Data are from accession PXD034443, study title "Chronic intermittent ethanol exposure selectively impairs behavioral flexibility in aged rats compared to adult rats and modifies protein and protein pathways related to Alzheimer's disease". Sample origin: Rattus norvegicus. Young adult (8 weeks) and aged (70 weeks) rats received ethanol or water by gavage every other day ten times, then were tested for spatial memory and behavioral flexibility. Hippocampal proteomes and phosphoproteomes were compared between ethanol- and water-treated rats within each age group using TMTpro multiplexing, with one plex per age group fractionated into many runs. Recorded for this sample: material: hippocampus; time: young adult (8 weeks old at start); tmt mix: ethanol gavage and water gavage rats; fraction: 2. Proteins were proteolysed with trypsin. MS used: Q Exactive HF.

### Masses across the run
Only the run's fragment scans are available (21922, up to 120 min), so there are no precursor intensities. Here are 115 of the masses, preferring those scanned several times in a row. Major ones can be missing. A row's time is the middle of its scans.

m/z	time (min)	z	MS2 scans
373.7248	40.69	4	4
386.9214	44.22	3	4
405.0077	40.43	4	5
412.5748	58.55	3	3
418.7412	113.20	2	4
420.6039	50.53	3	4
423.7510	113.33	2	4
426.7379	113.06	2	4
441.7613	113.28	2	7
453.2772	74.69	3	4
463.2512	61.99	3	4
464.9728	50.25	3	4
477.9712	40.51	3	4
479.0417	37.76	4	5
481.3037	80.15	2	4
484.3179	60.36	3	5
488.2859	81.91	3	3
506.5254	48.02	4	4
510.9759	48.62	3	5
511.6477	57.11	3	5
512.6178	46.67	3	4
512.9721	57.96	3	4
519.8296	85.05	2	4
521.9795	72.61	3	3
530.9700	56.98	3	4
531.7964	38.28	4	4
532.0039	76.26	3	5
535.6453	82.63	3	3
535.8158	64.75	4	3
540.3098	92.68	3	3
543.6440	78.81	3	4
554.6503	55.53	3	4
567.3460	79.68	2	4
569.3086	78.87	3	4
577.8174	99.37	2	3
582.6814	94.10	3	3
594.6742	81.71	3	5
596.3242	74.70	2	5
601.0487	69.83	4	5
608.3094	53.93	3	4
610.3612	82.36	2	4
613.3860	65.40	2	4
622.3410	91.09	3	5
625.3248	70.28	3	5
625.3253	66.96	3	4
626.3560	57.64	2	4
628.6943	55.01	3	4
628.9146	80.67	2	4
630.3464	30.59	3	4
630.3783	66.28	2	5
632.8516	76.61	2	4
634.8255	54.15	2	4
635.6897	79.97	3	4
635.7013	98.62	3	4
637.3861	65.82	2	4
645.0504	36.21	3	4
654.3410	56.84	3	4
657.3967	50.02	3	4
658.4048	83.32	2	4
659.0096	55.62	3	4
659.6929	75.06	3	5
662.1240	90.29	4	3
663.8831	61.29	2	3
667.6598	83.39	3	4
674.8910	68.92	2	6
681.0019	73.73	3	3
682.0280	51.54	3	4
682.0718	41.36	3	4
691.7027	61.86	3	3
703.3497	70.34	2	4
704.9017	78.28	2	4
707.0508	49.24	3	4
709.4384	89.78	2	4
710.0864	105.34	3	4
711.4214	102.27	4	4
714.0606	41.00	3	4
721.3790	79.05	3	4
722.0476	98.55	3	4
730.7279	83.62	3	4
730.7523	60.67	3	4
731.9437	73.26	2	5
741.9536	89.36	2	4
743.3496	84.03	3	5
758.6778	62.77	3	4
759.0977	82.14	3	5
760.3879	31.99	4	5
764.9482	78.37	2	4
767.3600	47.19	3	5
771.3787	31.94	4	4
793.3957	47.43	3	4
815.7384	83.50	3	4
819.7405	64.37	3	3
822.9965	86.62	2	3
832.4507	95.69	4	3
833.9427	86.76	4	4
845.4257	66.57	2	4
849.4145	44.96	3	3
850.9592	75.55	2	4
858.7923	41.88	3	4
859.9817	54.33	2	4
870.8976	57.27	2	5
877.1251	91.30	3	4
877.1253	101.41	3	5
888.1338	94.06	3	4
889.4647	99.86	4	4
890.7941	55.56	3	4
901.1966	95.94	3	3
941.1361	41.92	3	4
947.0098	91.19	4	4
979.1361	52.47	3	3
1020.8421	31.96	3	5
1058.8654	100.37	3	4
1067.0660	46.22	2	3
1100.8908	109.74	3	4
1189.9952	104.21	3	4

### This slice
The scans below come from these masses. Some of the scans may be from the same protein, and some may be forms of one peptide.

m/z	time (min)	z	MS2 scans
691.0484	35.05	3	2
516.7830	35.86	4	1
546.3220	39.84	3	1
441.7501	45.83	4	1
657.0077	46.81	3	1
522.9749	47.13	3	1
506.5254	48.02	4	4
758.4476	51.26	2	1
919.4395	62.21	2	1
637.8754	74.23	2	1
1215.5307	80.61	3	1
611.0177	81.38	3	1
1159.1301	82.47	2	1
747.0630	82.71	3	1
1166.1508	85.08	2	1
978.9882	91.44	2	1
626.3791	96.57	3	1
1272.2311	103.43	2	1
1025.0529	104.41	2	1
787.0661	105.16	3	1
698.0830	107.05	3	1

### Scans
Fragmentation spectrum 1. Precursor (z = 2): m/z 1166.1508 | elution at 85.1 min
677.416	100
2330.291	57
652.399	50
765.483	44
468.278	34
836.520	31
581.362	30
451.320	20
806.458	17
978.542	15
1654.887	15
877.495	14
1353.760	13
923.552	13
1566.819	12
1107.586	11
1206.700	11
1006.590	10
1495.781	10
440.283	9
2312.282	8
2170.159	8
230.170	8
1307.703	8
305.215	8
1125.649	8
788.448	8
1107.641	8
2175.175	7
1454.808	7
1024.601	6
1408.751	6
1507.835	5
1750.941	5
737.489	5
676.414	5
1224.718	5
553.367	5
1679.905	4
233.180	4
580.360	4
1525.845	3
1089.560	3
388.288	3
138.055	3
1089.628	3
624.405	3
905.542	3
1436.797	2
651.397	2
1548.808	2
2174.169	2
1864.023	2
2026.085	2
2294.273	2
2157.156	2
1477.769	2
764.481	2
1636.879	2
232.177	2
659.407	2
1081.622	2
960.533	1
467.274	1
Fragment ions:
451.320 y(1) +K(tmtpro)
580.360 y(2) +E
677.416 y(3) +P
806.458 y(4) +E
877.495 y(5) +A
978.542 y(6) +T
1107.586 y(7) +E
1307.703 y(9) +TV
1408.751 y(10) +T
1495.781 y(11) +S
1566.819 y(12) +A
1679.905 y(13) +I
1750.941 y(14) +A
1864.023 y(15) +I
468.278 b(1) +(tmtpro)-Y
581.362 b(2) +I
652.399 b(3) +A
765.483 b(4) +I
836.520 b(5) +A
923.552 b(6) +S
1024.601 b(7) +T
1125.649 b(8) +T
1224.718 b(9) +V
1353.760 b(10) +E
1454.808 b(11) +T
1525.845 b(12) +A
1654.887 b(13) +E
659.407 y(3)-H2O
788.448 y(4)-H2O
960.533 y(6)-H2O
1477.769 y(11)-H2O
1548.808 y(12)-H2O
905.542 b(6)-H2O
1006.590 b(7)-H2O
1107.641 b(8)-H2O
1206.700 b(9)-H2O
1436.797 b(11)-H2O
1507.835 b(12)-H2O
1636.879 b(13)-H2O
440.283 a(1)
553.367 a(2)
624.405 a(3)
737.489 a(4)
305.215 whole tag
Possible identities:
1) (tmtpro)-YIAIASTTVETAEPEK(tmtpro) (confidence 0.99)
Protein: Rab GDP dissociation inhibitor alpha (Gdi1, P50398)

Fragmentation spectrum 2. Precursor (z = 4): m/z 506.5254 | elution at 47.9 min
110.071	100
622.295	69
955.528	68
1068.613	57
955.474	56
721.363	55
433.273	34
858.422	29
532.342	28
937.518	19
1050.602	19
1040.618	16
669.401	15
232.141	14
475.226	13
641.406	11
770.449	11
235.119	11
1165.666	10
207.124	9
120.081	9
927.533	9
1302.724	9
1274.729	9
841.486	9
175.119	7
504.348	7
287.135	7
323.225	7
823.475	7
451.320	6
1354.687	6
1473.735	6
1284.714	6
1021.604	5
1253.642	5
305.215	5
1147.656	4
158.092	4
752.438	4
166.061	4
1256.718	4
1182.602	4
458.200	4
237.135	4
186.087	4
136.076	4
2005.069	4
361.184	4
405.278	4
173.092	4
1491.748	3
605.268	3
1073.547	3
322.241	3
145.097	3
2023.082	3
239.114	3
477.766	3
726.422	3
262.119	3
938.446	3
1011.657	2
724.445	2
Fragment ions:
175.119 y(1) +R
232.141 y(2) +G
361.184 y(3) +E
475.226 y(4) +N
622.295 y(5) +F
721.363 y(6) +V
858.422 y(7) +H
955.474 y(8) +P
1182.602 y(10) +NL
1253.642 y(11) +A
1354.687 y(12) +T
1491.748 y(13) +H
433.273 b(1) +(tmtpro)-Q
532.342 b(2) +V
669.401 b(3) +H
770.449 b(4) +T
841.486 b(5) +A
955.528 b(6) +N
1068.613 b(7) +L
1165.666 b(8) +P
1302.724 b(9) +H
158.092 y(1)-NH3
458.200 y(4)-NH3
605.268 y(5)-NH3
938.446 y(8)-NH3
1473.735 y(13)-H2O
752.438 b(4)-H2O
823.475 b(5)-H2O
937.518 b(6)-H2O
1050.602 b(7)-H2O
1147.656 b(8)-H2O
1284.714 b(9)-H2O
405.278 a(1)
504.348 a(2)
641.406 a(3)
927.533 a(6)
1040.618 a(7)
1274.729 a(9)
2023.082 precursor
145.097 internal TA-CO
173.092 internal TA
186.087 internal AN
207.124 internal PH-CO
235.119 internal PH
237.135 internal VH
239.114 internal HT
262.119 internal FN
287.135 internal TAN
110.071 immonium H
120.081 immonium F
305.215 whole tag
Possible identities:
1) (tmtpro)-QVHTANLPHVFNEGR (confidence 0.99)
Protein: ubiquitinyl hydrolase 1 (Otud7a, A0ABK0LYK0)

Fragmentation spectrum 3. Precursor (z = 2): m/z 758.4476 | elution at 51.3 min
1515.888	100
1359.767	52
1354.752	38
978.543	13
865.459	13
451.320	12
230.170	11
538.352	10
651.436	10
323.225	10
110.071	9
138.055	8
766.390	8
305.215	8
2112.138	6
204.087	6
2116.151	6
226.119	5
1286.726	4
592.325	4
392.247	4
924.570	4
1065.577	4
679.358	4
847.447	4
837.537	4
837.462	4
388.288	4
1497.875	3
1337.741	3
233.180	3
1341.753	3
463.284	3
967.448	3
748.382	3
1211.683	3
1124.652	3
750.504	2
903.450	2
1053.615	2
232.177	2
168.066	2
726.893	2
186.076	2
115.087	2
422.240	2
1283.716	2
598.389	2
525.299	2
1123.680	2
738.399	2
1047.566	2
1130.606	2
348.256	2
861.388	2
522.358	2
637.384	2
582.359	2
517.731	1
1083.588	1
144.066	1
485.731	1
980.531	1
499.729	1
Fragment ions:
451.320 y(1) +K(tmtpro)
538.352 y(2) +S
651.436 y(3) +I
750.504 y(4) +V
837.537 y(5) +S
924.570 y(6) +S
1053.615 y(7) +E
1124.652 y(8) +A
392.247 b(1) +(tmtpro)-S
463.284 b(2) +A
592.325 b(3) +E
679.358 b(4) +S
766.390 b(5) +S
865.459 b(6) +V
978.543 b(7) +I
1065.577 b(8) +S
748.382 b(5)-H2O
847.447 b(6)-H2O
1047.566 b(8)-H2O
738.399 a(5)
837.462 a(6)
1515.888 precursor
305.215 whole tag
Possible identities:
1) (tmtpro)-SAESSVISK(tmtpro) (confidence 0.99)
Protein: Transcriptional regulator ATRX (Atrx, A0A8I6GFB1)

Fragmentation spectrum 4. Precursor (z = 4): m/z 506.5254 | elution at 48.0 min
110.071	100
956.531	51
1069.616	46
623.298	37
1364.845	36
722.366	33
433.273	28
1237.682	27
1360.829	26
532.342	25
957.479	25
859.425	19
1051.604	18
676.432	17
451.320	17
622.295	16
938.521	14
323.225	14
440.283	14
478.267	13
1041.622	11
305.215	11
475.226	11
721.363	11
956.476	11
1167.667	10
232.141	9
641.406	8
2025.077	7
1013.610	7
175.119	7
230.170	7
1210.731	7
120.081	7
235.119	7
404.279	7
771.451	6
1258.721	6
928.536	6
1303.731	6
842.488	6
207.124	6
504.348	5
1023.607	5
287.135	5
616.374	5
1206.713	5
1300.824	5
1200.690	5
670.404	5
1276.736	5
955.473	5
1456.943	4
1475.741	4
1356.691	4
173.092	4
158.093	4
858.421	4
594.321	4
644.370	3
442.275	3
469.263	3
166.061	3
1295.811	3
Same precursor as scan 2 and at about the same time. Recurring here: that scan's b(2), y(1), y(2), y(4), y(5), y(6), y(7) and y(8).
Fragment ions:
175.119 y(1) +R
232.141 y(2) +G
475.226 y(4) +NE
622.295 y(5) +F
721.363 y(6) +V
858.421 y(7) +H
955.473 y(8) +P
433.273 b(1) +(tmtpro)-Q
532.342 b(2) +V
478.267 b(6) 2+
158.093 y(1)-NH3
469.263 b(6)-H2O 2+
504.348 a(2)
641.406 a(3)
287.135 internal TAN
110.071 immonium H
120.081 immonium F
305.215 whole tag
Possible identities:
1) (tmtpro)-QVHTANLPHVFNEGR (confidence 0.99)
Protein: ubiquitinyl hydrolase 1 (Otud7a, A0ABK0LYK0)

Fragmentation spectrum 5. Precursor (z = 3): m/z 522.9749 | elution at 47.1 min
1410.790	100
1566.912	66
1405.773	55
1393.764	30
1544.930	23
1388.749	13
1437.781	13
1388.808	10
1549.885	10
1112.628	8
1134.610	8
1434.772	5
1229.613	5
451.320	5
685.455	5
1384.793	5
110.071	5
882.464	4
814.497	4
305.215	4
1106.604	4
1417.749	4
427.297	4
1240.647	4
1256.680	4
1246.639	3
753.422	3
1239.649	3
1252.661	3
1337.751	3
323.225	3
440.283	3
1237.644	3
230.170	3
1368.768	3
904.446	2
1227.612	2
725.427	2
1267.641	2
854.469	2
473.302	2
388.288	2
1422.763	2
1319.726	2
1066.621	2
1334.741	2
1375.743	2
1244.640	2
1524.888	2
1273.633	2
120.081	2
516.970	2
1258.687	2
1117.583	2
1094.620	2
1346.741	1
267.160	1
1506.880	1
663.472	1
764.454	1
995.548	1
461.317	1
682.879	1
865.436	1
Fragment ions: nothing assigned
Possible identities: unassigned

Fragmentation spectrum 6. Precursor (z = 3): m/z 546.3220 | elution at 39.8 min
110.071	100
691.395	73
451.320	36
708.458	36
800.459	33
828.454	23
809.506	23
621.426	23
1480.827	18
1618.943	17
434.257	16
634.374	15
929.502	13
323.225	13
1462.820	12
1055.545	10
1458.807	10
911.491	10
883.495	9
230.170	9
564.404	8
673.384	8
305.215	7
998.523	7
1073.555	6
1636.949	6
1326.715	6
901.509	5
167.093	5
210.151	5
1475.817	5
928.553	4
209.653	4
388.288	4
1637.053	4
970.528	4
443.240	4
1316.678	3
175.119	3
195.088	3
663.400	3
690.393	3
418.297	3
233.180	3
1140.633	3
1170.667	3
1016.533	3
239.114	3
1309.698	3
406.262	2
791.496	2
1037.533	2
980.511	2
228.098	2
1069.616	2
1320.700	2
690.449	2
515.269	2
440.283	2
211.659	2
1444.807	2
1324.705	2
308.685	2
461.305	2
Fragment ions:
451.320 y(1) +K(tmtpro)
564.404 y(2) +I
621.426 y(3) +G
708.458 y(4) +S
809.506 y(5) +T
434.257 b(1) +(tmtpro)-E
634.374 b(3) +IS
691.395 b(4) +G
828.454 b(5) +H
929.502 b(6) +T
1016.533 b(7) +S
1073.555 b(8) +G
690.449 y(4)-H2O
791.496 y(5)-H2O
928.553 y(6)-H2O
673.384 b(4)-H2O
911.491 b(6)-H2O
998.523 b(7)-H2O
1055.545 b(8)-H2O
406.262 a(1)
663.400 a(4)
800.459 a(5)
901.509 a(6)
1636.949 precursor
167.093 internal GH-CO
195.088 internal GH
239.114 internal HT
110.071 immonium H
305.215 whole tag
Possible identities:
1) (tmtpro)-EISGHTSGIK(tmtpro) (confidence 0.99)
Protein: Serine-threonine kinase receptor-associated protein (Strap, Q5XIG8)

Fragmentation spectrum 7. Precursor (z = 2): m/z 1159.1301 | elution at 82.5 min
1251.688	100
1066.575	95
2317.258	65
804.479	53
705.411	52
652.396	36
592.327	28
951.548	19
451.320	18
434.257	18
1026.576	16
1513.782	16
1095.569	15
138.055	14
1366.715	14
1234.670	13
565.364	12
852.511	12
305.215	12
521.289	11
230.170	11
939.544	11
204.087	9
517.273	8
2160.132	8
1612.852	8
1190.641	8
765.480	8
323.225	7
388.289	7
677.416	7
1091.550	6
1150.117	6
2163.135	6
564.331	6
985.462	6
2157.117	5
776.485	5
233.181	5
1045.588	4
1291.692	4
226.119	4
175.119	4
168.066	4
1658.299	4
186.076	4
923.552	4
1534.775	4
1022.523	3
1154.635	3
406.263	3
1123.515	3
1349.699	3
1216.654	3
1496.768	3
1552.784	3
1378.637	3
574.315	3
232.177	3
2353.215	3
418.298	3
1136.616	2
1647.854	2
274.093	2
Fragment ions:
451.320 y(1) +K(tmtpro)
565.364 y(2) +N
652.396 y(3) +S
765.480 y(4) +I
852.511 y(5) +S
939.544 y(6) +S
1026.576 y(7) +S
1154.635 y(8) +Q
1251.688 y(9) +P
1366.715 y(10) +D
1513.782 y(11) +F
1612.852 y(12) +V
434.257 b(1) +(tmtpro)-E
521.289 b(2) +S
592.327 b(3) +A
705.411 b(4) +L
804.479 b(5) +V
951.548 b(6) +F
1066.575 b(7) +D
1291.692 b(9) +PQ
1552.784 b(12) +SSS
1136.616 y(8)-H2O
1234.670 y(9)-NH3
1349.699 y(10)-NH3
1496.768 y(11)-NH3
574.315 b(3)-H2O
1534.775 b(12)-H2O
1647.854 b(13)-H2O
406.263 a(1)
564.331 a(3)
677.416 a(4)
776.485 a(5)
923.552 a(6)
1150.117 precursor-H2O 2+
2317.258 precursor
226.119 internal PQ
305.215 whole tag
Possible identities:
1) (tmtpro)-ESALVFDPQSSSISNK(tmtpro) (confidence 0.99)
Protein: Aminopeptidase N (Anpep, P15684)

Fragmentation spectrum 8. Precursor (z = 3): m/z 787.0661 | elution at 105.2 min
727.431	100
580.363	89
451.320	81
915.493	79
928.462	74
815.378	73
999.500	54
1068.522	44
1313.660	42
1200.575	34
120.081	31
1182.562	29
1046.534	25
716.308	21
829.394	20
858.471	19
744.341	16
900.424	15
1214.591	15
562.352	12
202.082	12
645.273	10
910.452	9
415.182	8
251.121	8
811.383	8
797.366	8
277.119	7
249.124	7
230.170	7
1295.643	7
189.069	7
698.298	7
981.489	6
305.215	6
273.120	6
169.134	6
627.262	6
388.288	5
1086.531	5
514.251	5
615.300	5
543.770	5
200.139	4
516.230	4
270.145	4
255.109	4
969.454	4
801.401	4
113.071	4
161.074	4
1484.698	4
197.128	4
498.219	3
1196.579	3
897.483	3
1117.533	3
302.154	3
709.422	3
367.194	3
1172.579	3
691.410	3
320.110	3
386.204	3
Fragment ions:
451.320 y(1) +K(tmtpro)
580.363 y(2) +E
727.431 y(3) +F
858.471 y(4) +M
915.493 y(5) +G
1046.534 y(6) +M
197.128 b(2) +VP
514.251 b(5) +STE
615.300 b(6) +T
744.341 b(7) +E
815.378 b(8) +A
928.462 b(9) +L
999.500 b(10) +A
1086.531 b(11) +S
1200.575 b(12) +N
1313.660 b(13) +L
562.352 y(2)-H2O
709.422 y(3)-H2O
897.483 y(5)-H2O
367.194 b(4)-H2O
797.366 b(8)-H2O
910.452 b(9)-H2O
981.489 b(10)-H2O
1068.522 b(11)-H2O
1182.562 b(12)-H2O
1295.643 b(13)-H2O
1484.698 b(15)-NH3
169.134 a(2)
1172.579 a(12)
161.074 internal MG-CO
189.069 internal MG
202.082 internal SN
249.124 internal FE-CO
255.109 internal ASN-H2O
273.120 internal ASN
277.119 internal FE
302.154 internal LMG
320.110 internal MGM
386.204 internal LASN
415.182 internal PSTE
516.230 internal PSTET
645.273 internal PSTETE
120.081 immonium F
305.215 whole tag
Possible identities:
1) VPSTETEALASNLMGMFEK(tmtpro) (confidence 0.98)
Protein: Rab GDP dissociation inhibitor alpha (Gdi1, P50398)

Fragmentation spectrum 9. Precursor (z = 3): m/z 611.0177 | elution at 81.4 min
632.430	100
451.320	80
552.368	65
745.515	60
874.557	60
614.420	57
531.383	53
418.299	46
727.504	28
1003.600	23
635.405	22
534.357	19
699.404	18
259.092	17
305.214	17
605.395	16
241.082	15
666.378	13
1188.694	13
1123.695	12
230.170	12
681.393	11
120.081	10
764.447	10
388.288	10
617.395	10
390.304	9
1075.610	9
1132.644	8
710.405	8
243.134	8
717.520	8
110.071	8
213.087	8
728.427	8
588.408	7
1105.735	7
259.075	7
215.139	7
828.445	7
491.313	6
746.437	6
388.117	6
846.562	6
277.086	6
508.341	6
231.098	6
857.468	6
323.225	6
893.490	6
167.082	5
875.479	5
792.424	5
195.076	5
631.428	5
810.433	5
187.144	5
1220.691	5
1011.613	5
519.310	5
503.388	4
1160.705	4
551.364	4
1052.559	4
Fragment ions:
451.320 y(1) +K(tmtpro)
552.368 y(2) +T
699.404 y(3) +M(ox)
828.445 y(4) +E
418.299 b(1) +(tmtpro)-L
531.383 b(2) +I
632.430 b(3) +T
745.515 b(4) +L
874.557 b(5) +E
1003.600 b(6) +E
1132.644 b(7) +E
534.357 y(2)-H2O
635.405 y(3)-CH4SO
681.393 y(3)-H2O
764.447 y(4)-CH4SO
810.433 y(4)-H2O
893.490 y(5)-CH4SO
614.420 b(3)-H2O
727.504 b(4)-H2O
390.304 a(1)
503.388 a(2)
717.520 a(4)
846.562 a(5)
187.144 internal IT-CO
215.139 internal IT
231.098 internal EE-CO
241.082 internal EE-H2O
243.134 internal LE
259.075 internal EM(ox)-H2O
259.092 internal EE
277.086 internal EM(ox)
305.214 whole tag
Possible identities:
1) (tmtpro)-LITLEEEM(ox)TK(tmtpro) (confidence 0.99)
Protein: Protein disulfide-isomerase (P4hb, P04785)

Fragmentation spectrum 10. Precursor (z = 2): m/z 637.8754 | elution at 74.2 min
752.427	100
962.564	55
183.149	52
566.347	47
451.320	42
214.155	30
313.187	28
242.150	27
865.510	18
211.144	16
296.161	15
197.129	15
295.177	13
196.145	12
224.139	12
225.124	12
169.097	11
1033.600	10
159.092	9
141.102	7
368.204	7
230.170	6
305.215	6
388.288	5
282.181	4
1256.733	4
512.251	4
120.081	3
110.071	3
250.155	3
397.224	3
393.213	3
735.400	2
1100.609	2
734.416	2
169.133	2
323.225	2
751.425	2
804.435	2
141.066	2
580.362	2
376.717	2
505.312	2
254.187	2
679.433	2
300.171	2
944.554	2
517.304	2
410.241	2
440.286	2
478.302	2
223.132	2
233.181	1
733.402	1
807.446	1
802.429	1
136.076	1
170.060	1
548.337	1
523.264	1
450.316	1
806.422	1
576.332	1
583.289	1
Fragment ions:
451.320 y(1) +K(tmtpro)
566.347 y(2) +D
752.427 y(3) +W
865.510 y(4) +I
962.564 y(5) +P
1033.600 y(6) +A
517.304 y(6) 2+
242.150 b(2) +QL
313.187 b(3) +A
410.241 b(4) +P
548.337 y(2)-H2O
734.416 y(3)-H2O
735.400 y(3)-NH3
944.554 y(5)-H2O
224.139 b(2)-H2O
225.124 b(2)-NH3
295.177 b(3)-H2O
296.161 b(3)-NH3
393.213 b(4)-NH3
505.312 b(5)-H2O
806.422 b(7)-H2O
214.155 a(2)
141.102 internal AP-CO
169.097 internal AP
183.149 internal PI-CO
211.144 internal PI
282.181 internal LAP
300.171 internal IW
397.224 internal PIW
512.251 internal PIWD
159.092 immonium W
305.215 whole tag
Possible identities:
1) QLAPIWDK(tmtpro) (confidence 0.99)
Protein: Protein disulfide-isomerase (P4hb, P04785)

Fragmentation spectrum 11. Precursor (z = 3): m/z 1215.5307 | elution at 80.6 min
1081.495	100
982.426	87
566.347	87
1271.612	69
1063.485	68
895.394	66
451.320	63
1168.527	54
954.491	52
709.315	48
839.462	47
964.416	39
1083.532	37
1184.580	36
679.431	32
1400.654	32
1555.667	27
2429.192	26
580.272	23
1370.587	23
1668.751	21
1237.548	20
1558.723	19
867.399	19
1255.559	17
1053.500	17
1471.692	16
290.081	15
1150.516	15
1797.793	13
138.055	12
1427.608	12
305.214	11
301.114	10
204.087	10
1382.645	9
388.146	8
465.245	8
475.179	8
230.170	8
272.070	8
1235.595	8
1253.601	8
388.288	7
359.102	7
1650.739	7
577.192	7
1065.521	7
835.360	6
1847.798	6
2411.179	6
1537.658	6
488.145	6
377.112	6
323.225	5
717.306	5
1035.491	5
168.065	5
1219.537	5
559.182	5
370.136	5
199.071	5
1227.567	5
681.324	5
Fragment ions:
451.320 y(1) +K(tmtpro)
566.347 y(2) +D
679.431 y(3) +I
839.462 y(4) +C(cam)
954.491 y(5) +D
1083.532 y(6) +E
1184.580 y(7) +T
1271.612 y(8) +S
1400.654 y(9) +E
1471.692 y(10) +A
1558.723 y(11) +S
1847.798 y(13) +C(cam)E
465.245 b(1) +(tmtpro)-C(cam)
580.272 b(2) +D
709.315 b(3) +E
895.394 b(4) +W
982.426 b(5) +S
1081.495 b(6) +V
1168.527 b(7) +S
1255.559 b(8) +S
1370.587 b(9) +N(deam)
1427.608 b(10) +G
1555.667 b(11) +Q
1668.751 b(12) +I
1797.793 b(13) +E
1065.521 y(6)-H2O
1253.601 y(8)-H2O
1382.645 y(9)-H2O
964.416 b(5)-H2O
1063.485 b(6)-H2O
1150.516 b(7)-H2O
1237.548 b(8)-H2O
1537.658 b(11)-H2O
1650.739 b(12)-H2O
681.324 a(3)
867.399 a(4)
1053.500 a(6)
1227.567 a(8)
272.070 internal EC(cam)-H2O
290.081 internal EC(cam)
301.114 internal N(deam)GQ
359.102 internal C(cam)ES-H2O
377.112 internal C(cam)ES
388.146 internal SN(deam)GQ
305.214 whole tag
Possible identities:
1) (tmtpro)-C(cam)DEWSVSSN(deam)GQIEC(cam)ESAESTEDC(cam)IDK(tmtpro) (confidence 0.99)
Protein: Serotransferrin (Tf, P12346)

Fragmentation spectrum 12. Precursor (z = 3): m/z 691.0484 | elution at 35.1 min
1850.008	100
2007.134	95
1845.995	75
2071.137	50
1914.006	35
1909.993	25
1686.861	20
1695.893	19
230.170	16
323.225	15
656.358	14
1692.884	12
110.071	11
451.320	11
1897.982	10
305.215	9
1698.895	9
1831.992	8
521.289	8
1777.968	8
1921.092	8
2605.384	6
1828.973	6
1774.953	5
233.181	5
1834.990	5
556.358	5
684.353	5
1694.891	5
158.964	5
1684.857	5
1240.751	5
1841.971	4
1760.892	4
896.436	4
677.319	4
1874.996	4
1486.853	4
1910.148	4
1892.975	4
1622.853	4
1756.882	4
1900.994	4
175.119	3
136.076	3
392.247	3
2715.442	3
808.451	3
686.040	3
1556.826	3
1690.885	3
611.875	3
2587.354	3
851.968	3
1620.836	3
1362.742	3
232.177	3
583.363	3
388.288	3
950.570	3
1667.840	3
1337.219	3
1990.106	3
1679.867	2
Fragment ions:
451.320 y(1) +K(tmtpro)
556.358 y(5) 2+
1240.751 y(6) +E
392.247 b(1) +(tmtpro)-S
521.289 b(2) +E
684.353 b(3) +Y
611.875 y(6)-H2O 2+
1486.853 y(8)-CH4SO
896.436 b(5)-CH4SO
1556.826 b(9)-CH4SO
656.358 a(3)
2071.137 precursor
136.076 immonium Y
305.215 whole tag
Possible identities:
1) (tmtpro)-SEYM(ox)EGGNK(tmtpro)K(tmtpro) (confidence 0.90)
Protein: Aminopeptidase N (Anpep, P15684)

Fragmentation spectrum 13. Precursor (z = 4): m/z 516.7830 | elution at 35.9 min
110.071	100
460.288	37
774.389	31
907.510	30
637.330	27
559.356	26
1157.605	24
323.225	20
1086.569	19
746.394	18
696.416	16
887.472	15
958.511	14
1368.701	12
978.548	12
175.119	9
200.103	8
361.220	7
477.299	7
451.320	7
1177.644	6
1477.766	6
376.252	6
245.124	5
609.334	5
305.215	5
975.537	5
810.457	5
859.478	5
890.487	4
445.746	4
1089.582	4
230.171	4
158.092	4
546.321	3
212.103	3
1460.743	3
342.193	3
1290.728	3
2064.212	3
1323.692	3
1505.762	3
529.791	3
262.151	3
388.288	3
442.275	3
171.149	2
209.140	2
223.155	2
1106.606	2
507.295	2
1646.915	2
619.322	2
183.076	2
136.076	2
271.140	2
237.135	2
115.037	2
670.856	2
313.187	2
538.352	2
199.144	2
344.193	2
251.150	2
Fragment ions:
175.119 y(1) +R
262.151 y(2) +S
361.220 y(3) +V
460.288 y(4) +V
559.356 y(5) +V
696.416 y(6) +H
810.457 y(7) +N
907.510 y(8) +P
978.548 y(9) +A
1106.606 y(10) +Q
1177.644 y(11) +A
1290.728 y(12) +L
376.252 b(1) +(tmtpro)-A
477.299 b(2) +T
637.330 b(3) +C(cam)
774.389 b(4) +H
887.472 b(5) +L
958.511 b(6) +A
1086.569 b(7) +Q
1157.605 b(8) +A
1368.701 b(10) +PN
1505.762 b(11) +H
158.092 y(1)-NH3
245.124 y(2)-NH3
344.193 y(3)-NH3
442.275 y(4)-H2O
890.487 y(8)-NH3
445.746 y(8)-NH3 2+
1089.582 y(10)-NH3
619.322 b(3)-H2O
609.334 a(3)
746.394 a(4)
859.478 a(5)
1477.766 a(11)
171.149 internal VV-CO
199.144 internal VV
200.103 internal AQ
209.140 internal HV-CO
212.103 internal PN
223.155 internal HL-CO
237.135 internal HV
251.150 internal HL
271.140 internal AQA
313.187 internal LAQ
110.071 immonium H
305.215 whole tag
Possible identities:
1) (tmtpro)-ATC(cam)HLAQAPNHVVVSR (confidence 0.99)
Protein: Serotransferrin (Tf, P12346)

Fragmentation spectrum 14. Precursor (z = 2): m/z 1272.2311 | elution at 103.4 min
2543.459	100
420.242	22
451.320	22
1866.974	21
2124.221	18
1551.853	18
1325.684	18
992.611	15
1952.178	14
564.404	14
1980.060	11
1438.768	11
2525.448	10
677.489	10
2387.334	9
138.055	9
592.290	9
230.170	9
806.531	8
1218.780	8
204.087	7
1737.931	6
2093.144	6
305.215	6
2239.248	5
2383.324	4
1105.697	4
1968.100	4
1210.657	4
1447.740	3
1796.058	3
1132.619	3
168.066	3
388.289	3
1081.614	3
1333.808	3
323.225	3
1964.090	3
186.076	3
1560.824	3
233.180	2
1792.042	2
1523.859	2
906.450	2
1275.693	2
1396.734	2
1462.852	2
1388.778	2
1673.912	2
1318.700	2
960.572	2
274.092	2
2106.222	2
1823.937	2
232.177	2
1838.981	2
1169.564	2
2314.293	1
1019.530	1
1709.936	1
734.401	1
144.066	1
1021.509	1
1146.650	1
Fragment ions:
451.320 y(1) +K(tmtpro)
564.404 y(2) +L
677.489 y(3) +I
806.531 y(4) +E
992.611 y(5) +W
1105.697 y(6) +I
1218.780 y(7) +L
1333.808 y(8) +D
1462.852 y(9) +E
1952.178 y(11) +GK(tmtpro)
2124.221 y(13) +GD
420.242 b(1) +(tmtpro)-N(deam)
592.290 b(3) +GD
1081.614 b(5) +GK(tmtpro)
1210.657 b(6) +E
1325.684 b(7) +D
1438.768 b(8) +L
1551.853 b(9) +I
1737.931 b(10) +W
1866.974 b(11) +E
1980.060 b(12) +I
2093.144 b(13) +L
2106.222 y(13)-H2O
1523.859 a(9)
1709.936 a(10)
1838.981 a(11)
2543.459 precursor
734.401 internal DGK(tmtpro)E
305.215 whole tag
Possible identities:
1) (tmtpro)-N(deam)GDGK(tmtpro)EDLIWEILK(tmtpro) (confidence 0.99)
Protein: Serotransferrin (Tf, P12346)

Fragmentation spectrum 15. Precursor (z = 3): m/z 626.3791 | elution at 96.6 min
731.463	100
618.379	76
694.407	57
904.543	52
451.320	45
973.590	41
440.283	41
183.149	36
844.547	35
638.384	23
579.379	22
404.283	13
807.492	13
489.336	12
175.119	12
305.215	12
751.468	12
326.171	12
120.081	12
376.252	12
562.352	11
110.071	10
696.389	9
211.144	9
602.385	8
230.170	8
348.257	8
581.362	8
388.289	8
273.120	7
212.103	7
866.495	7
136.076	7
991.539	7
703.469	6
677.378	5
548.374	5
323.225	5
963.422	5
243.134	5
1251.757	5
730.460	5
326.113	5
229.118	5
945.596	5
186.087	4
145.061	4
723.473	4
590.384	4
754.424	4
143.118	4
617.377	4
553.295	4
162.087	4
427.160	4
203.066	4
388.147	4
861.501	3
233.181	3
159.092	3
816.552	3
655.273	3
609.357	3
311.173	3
Fragment ions:
451.320 y(1) +K(tmtpro)
579.379 y(2) +Q
694.407 y(3) +D
807.492 y(4) +I
904.543 y(5) +P
376.252 b(1) +(tmtpro)-A
489.336 b(2) +L
618.379 b(3) +E
731.463 b(4) +L
844.547 b(5) +L
973.590 b(6) +E
562.352 y(2)-NH3
677.378 y(3)-NH3
348.257 a(1)
590.384 a(3)
703.469 a(4)
816.552 a(5)
945.596 a(6)
183.149 internal PI-CO
211.144 internal PI
229.118 internal ID
243.134 internal LE
326.171 internal PID
305.215 whole tag
Possible identities:
1) (tmtpro)-ALELLEPIDQK(tmtpro) (confidence 0.99)
Protein: Rab GDP dissociation inhibitor alpha (Gdi1, P50398)

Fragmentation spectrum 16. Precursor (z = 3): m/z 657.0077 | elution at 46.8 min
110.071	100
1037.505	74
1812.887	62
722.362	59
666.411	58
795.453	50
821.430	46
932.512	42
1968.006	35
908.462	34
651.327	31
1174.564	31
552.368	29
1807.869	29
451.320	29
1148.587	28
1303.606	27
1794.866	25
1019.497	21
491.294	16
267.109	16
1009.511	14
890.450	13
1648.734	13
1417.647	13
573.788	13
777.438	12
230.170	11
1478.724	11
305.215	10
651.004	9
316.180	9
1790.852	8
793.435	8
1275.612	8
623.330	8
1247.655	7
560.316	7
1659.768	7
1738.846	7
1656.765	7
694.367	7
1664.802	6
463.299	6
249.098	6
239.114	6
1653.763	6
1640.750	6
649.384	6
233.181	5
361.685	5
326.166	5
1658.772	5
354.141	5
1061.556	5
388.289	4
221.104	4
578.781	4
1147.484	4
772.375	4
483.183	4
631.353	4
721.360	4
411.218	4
Fragment ions:
451.320 y(1) +K(tmtpro)
552.368 y(2) +T
666.411 y(3) +N
795.453 y(4) +E
932.512 y(5) +H
1061.556 y(6) +E
1148.587 y(7) +S
1247.655 y(8) +V
1478.724 y(10) +C(cam)A
491.294 b(1) +(tmtpro)-W
651.327 b(2) +C(cam)
722.362 b(3) +A
821.430 b(4) +V
908.462 b(5) +S
1037.505 b(6) +E
1174.564 b(7) +H
1303.606 b(8) +E
1417.647 b(9) +N
649.384 y(3)-NH3
777.438 y(4)-H2O
890.450 b(5)-H2O
1019.497 b(6)-H2O
578.781 b(7)-H2O 2+
463.299 a(1)
623.330 a(2)
694.367 a(3)
793.435 a(4)
1009.511 a(6)
1275.612 a(8)
651.004 precursor-H2O 3+
239.114 internal EH-CO
249.098 internal EH-H2O
267.109 internal EH
354.141 internal SEH
483.183 internal SEHE
110.071 immonium H
305.215 whole tag
Possible identities:
1) (tmtpro)-WC(cam)AVSEHENTK(tmtpro) (confidence 0.99)
Protein: Serotransferrin (Tf, P12346)

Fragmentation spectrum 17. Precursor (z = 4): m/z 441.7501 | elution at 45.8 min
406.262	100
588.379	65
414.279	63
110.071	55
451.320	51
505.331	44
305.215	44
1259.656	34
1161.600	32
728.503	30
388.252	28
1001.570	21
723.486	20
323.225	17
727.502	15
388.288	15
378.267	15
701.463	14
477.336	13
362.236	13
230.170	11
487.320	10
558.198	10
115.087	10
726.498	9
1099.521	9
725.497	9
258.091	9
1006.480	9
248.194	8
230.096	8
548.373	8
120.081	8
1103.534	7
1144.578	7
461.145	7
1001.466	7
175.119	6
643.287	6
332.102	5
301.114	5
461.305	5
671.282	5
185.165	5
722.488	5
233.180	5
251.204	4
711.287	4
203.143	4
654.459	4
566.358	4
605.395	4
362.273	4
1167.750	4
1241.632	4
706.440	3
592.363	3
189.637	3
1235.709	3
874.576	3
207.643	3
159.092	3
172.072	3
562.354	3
Fragment ions: nothing assigned
Possible identities: unknown

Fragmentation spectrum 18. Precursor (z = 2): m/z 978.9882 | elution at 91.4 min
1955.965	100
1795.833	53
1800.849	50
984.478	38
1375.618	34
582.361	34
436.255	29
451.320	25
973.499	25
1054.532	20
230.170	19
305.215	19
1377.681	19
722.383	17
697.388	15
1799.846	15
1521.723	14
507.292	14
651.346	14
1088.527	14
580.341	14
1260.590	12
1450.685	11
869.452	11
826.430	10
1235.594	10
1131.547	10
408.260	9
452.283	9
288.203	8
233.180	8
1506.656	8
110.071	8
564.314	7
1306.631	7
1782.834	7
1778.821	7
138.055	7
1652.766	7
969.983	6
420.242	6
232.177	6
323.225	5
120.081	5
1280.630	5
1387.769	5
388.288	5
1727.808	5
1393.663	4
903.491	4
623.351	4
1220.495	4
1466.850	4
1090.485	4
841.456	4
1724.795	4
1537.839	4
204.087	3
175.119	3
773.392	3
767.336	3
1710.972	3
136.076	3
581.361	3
Fragment ions:
451.320 y(1) +K(tmtpro)
582.361 y(2) +M
697.388 y(3) +N(deam)
826.430 y(4) +E
973.499 y(5) +F
1088.527 y(6) +D
1235.594 y(7) +F
1306.631 y(8) +A
1393.663 y(9) +S
1450.685 y(10) +G
1521.723 y(11) +A
436.255 b(1) +(tmtpro)-M
507.292 b(2) +A
564.314 b(3) +G
651.346 b(4) +S
722.383 b(5) +A
869.452 b(6) +F
984.478 b(7) +D
1131.547 b(8) +F
1260.590 b(9) +E
1375.618 b(10) +N(deam)
1506.656 b(11) +M
408.260 a(1)
623.351 a(4)
841.456 a(6)
969.983 precursor-H2O 2+
120.081 immonium F
305.215 whole tag
Possible identities:
1) (tmtpro)-MAGSAFDFEN(deam)MK(tmtpro) (confidence 0.99)
Protein: Rab GDP dissociation inhibitor alpha (Gdi1, P50398)

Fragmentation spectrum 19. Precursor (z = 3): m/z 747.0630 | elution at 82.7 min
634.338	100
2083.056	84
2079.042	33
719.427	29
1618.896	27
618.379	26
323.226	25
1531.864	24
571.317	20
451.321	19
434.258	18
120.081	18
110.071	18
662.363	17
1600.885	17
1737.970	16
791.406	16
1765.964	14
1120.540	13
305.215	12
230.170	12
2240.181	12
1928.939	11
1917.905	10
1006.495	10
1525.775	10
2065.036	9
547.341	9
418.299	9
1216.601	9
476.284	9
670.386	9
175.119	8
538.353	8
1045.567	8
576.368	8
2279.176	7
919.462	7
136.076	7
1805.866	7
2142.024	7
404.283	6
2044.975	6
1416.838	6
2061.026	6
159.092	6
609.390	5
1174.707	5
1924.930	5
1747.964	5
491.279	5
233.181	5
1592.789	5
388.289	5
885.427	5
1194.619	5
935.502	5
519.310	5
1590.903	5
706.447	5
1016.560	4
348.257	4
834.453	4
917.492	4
Fragment ions:
451.321 y(1) +K(tmtpro)
538.353 y(2) +S
609.390 y(3) +A
706.447 y(4) +P
491.279 b(2) +(tmtpro)-AD
1216.601 b(9)
348.257 a(1)
305.215 whole tag
Possible identities:
1) (tmtpro)-ADTSSLTVDVMSPASK(tmtpro) with a sodium ion in place of a proton (+21.982 Da) (unlocalised) (confidence 0.40)
Protein: Golgi reassembly-stacking protein 2 (Gorasp2, Q9R064), if the peptide is right

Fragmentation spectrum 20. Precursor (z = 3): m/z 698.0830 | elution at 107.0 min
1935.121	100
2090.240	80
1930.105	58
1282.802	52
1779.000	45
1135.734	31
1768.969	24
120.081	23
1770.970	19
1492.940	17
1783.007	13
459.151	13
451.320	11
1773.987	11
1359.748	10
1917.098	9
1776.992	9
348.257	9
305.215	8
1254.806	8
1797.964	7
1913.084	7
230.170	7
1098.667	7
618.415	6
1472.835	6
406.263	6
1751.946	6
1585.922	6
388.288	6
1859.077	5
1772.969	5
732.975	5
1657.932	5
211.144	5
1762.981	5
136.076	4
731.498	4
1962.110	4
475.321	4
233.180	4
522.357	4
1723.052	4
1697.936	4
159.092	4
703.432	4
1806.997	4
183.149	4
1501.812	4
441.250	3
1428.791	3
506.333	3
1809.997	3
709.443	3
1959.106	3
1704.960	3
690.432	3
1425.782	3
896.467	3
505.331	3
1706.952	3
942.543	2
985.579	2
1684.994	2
Fragment ions:
475.321 b(2) +(tmtpro)-GL
703.432 b(4) +LD
1135.734 b(5) +K(tmtpro)
1282.802 b(6) +F
690.432 b(7) 2+ +P
1492.940 b(8) +L
1723.052 b(10)-H2O
1254.806 a(6)
120.081 immonium F
136.076 immonium Y
305.215 whole tag
Possible identities:
1) (tmtpro)-GLLDK(tmtpro)FPLFTAVY (confidence 0.98)
Protein: Glycerol-3-phosphate dehydrogenase [NAD(+)] (Gpd1l, D3ZAP9)

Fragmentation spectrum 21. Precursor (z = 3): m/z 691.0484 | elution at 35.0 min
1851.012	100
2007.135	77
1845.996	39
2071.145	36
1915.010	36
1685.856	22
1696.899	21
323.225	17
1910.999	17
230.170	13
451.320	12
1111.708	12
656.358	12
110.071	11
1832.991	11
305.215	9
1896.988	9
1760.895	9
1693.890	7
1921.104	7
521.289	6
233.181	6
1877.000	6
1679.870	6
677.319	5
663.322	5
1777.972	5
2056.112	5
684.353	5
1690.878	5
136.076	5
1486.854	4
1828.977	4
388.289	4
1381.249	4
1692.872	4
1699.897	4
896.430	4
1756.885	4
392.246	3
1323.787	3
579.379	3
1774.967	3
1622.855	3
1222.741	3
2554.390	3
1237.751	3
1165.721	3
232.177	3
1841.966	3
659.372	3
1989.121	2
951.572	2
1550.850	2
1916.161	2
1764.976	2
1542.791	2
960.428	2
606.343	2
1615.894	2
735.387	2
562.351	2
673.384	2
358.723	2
The same precursor as scan 12 and at about the same time. Recurring here: scan 12's b(1), b(2), b(3) and y(1).
Fragment ions:
451.320 y(1) +K(tmtpro)
1111.708 y(5)
1550.850 y(8) +YM(ox)E
392.246 b(1) +(tmtpro)-S
521.289 b(2) +E
684.353 b(3) +Y
960.428 b(5) +M(ox)E
1222.741 y(6)-H2O
1323.787 y(7)-CH4SO
1486.854 y(8)-CH4SO
1615.894 y(9)-CH4SO
896.430 b(5)-CH4SO
656.358 a(3)
136.076 immonium Y
305.215 whole tag
Possible identities:
1) (tmtpro)-SEYM(ox)EGGNK(tmtpro)K(tmtpro) (confidence 0.90)
Protein: Aminopeptidase N (Anpep, P15684)

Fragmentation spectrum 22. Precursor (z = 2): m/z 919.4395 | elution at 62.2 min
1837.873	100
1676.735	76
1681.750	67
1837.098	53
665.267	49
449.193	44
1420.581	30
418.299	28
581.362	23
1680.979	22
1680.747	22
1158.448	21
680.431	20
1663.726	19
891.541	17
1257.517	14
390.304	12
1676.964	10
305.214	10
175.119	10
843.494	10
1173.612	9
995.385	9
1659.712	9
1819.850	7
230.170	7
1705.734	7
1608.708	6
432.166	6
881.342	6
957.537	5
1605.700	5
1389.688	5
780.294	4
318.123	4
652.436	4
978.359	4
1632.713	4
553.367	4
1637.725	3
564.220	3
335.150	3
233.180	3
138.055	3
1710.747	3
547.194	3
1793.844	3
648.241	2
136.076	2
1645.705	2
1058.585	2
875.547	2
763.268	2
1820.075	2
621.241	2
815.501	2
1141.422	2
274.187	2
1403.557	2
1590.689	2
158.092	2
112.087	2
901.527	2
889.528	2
Fragment ions:
175.119 y(1) +R
335.150 y(2) +C(cam)
449.193 y(3) +N
564.220 y(4) +D
665.267 y(5) +T
780.294 y(6) +D
881.342 y(7) +T
995.385 y(8) +N
1158.448 y(9) +Y
1257.517 y(10) +V
1420.581 y(11) +Y
418.299 b(1) +(tmtpro)-L
581.362 b(2) +Y
680.431 b(3) +V
843.494 b(4) +Y
957.537 b(5) +N
1058.585 b(6) +T
1173.612 b(7) +D
1389.688 b(9) +TD
158.092 y(1)-NH3
318.123 y(2)-NH3
432.166 y(3)-NH3
547.194 y(4)-NH3
648.241 y(5)-NH3
763.268 y(6)-NH3
978.359 y(8)-NH3
1141.422 y(9)-NH3
1403.557 y(11)-NH3
390.304 a(1)
553.367 a(2)
652.436 a(3)
815.501 a(4)
1837.873 precursor
112.087 immonium R-NH3
136.076 immonium Y
305.214 whole tag
Possible identities:
1) (tmtpro)-LYVYNTDTDNC(cam)R (confidence 0.99)
Protein: Golgi reassembly-stacking protein 2 (Gorasp2, Q9R064)

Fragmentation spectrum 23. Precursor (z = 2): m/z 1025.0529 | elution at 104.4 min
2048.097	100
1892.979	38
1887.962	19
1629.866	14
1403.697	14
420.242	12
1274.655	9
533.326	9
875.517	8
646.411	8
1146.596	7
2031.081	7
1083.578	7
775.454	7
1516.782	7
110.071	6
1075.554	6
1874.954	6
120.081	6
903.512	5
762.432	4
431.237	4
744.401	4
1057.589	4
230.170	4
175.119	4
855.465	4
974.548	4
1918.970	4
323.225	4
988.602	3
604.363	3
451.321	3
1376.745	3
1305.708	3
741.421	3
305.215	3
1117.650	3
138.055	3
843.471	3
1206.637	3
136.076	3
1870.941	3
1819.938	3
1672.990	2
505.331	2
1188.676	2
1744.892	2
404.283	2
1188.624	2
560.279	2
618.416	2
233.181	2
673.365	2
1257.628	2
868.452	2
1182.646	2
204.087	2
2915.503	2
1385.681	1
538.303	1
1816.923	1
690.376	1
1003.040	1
Fragment ions:
175.119 y(1) +R
431.237 y(4) +QAG
560.279 y(5) +E
673.365 y(6) +L
744.401 y(7) +A
843.471 y(8) +V
1075.554 y(10) +TM
1146.596 y(11) +A
1274.655 y(12) +Q
1403.697 y(13) +E
1516.782 y(14) +I
1629.866 y(15) +L
420.242 b(1) +(tmtpro)-D
533.326 b(2) +L
646.411 b(3) +I
775.454 b(4) +E
903.512 b(5) +Q
974.548 b(6) +A
1206.637 b(8) +TM
1305.708 b(9) +V
1376.745 b(10) +A
1257.628 y(12)-NH3
1385.681 y(13)-H2O
1057.589 b(7)-H2O
1188.624 b(8)-H2O
505.331 a(2)
618.416 a(3)
875.517 a(5)
305.215 whole tag
Possible identities:
1) (tmtpro)-DLIEQATMVALEQAGR (confidence 0.99)
Protein: ubiquitinyl hydrolase 1 (Otud7a, A0ABK0LYK0)

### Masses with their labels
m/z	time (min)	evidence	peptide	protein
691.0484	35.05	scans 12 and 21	(tmtpro)-SEYM(ox)EGGNK(tmtpro)K(tmtpro)	Anpep
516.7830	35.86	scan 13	(tmtpro)-ATC(cam)HLAQAPNHVVVSR	Tf
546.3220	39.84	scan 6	(tmtpro)-EISGHTSGIK(tmtpro)	Strap
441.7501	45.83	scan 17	unknown	-
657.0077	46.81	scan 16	(tmtpro)-WC(cam)AVSEHENTK(tmtpro)	Tf
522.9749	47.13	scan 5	unknown	-
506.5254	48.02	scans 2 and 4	(tmtpro)-QVHTANLPHVFNEGR	Otud7a
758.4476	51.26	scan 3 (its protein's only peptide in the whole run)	(tmtpro)-SAESSVISK(tmtpro)	Atrx (rests on one peptide)
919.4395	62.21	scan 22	(tmtpro)-LYVYNTDTDNC(cam)R	Gorasp2
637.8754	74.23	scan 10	QLAPIWDK(tmtpro)	P4hb
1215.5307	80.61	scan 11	(tmtpro)-C(cam)DEWSVSSN(deam)GQIEC(cam)ESAESTEDC(cam)IDK(tmtpro)	Tf
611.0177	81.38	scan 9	(tmtpro)-LITLEEEM(ox)TK(tmtpro)	P4hb
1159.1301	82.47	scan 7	(tmtpro)-ESALVFDPQSSSISNK(tmtpro)	Anpep
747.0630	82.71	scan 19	(tmtpro)-ADTSSLTVDVMSPASK(tmtpro), carrying a sodium ion in place of a proton (+21.982 Da) at an undetermined site (only a guess)	Gorasp2, if the peptide is right
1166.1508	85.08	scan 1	(tmtpro)-YIAIASTTVETAEPEK(tmtpro)	Gdi1
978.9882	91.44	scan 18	(tmtpro)-MAGSAFDFEN(deam)MK(tmtpro)	Gdi1
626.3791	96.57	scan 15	(tmtpro)-ALELLEPIDQK(tmtpro)	Gdi1
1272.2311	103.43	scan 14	(tmtpro)-N(deam)GDGK(tmtpro)EDLIWEILK(tmtpro)	Tf
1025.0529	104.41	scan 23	(tmtpro)-DLIEQATMVALEQAGR	Otud7a
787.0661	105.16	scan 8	VPSTETEALASNLMGMFEK(tmtpro)	Gdi1
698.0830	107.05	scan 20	(tmtpro)-GLLDK(tmtpro)FPLFTAVY	Gpd1l

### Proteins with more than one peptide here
- Scans 1, 8, 15 and 18: 4 peptides of Rab GDP dissociation inhibitor alpha (Gdi1, P50398). These scans cover residues 119-137, 349-364, 369-379 and 424-435 of its 447 residues.
- Scans 2, 4 and 23: 2 peptides of ubiquitinyl hydrolase 1 (Otud7a, A0ABK0LYK0). These scans cover residues 68-82 and 172-187 of its 937 residues.
- Scans 7, 12 and 21: 2 peptides of Aminopeptidase N (Anpep, P15684). These scans cover residues 196-205 and 363-378 of its 965 residues.
- Scans 9 and 10: 2 peptides of Protein disulfide-isomerase (P4hb, P04785). These scans cover residues 319-328 and 404-411 of its 509 residues.
- Scans 11, 13, 14 and 16: 4 peptides of Serotransferrin (Tf, P12346). These scans cover residues 27-37, 274-287, 373-398 and 594-609 of its 698 residues.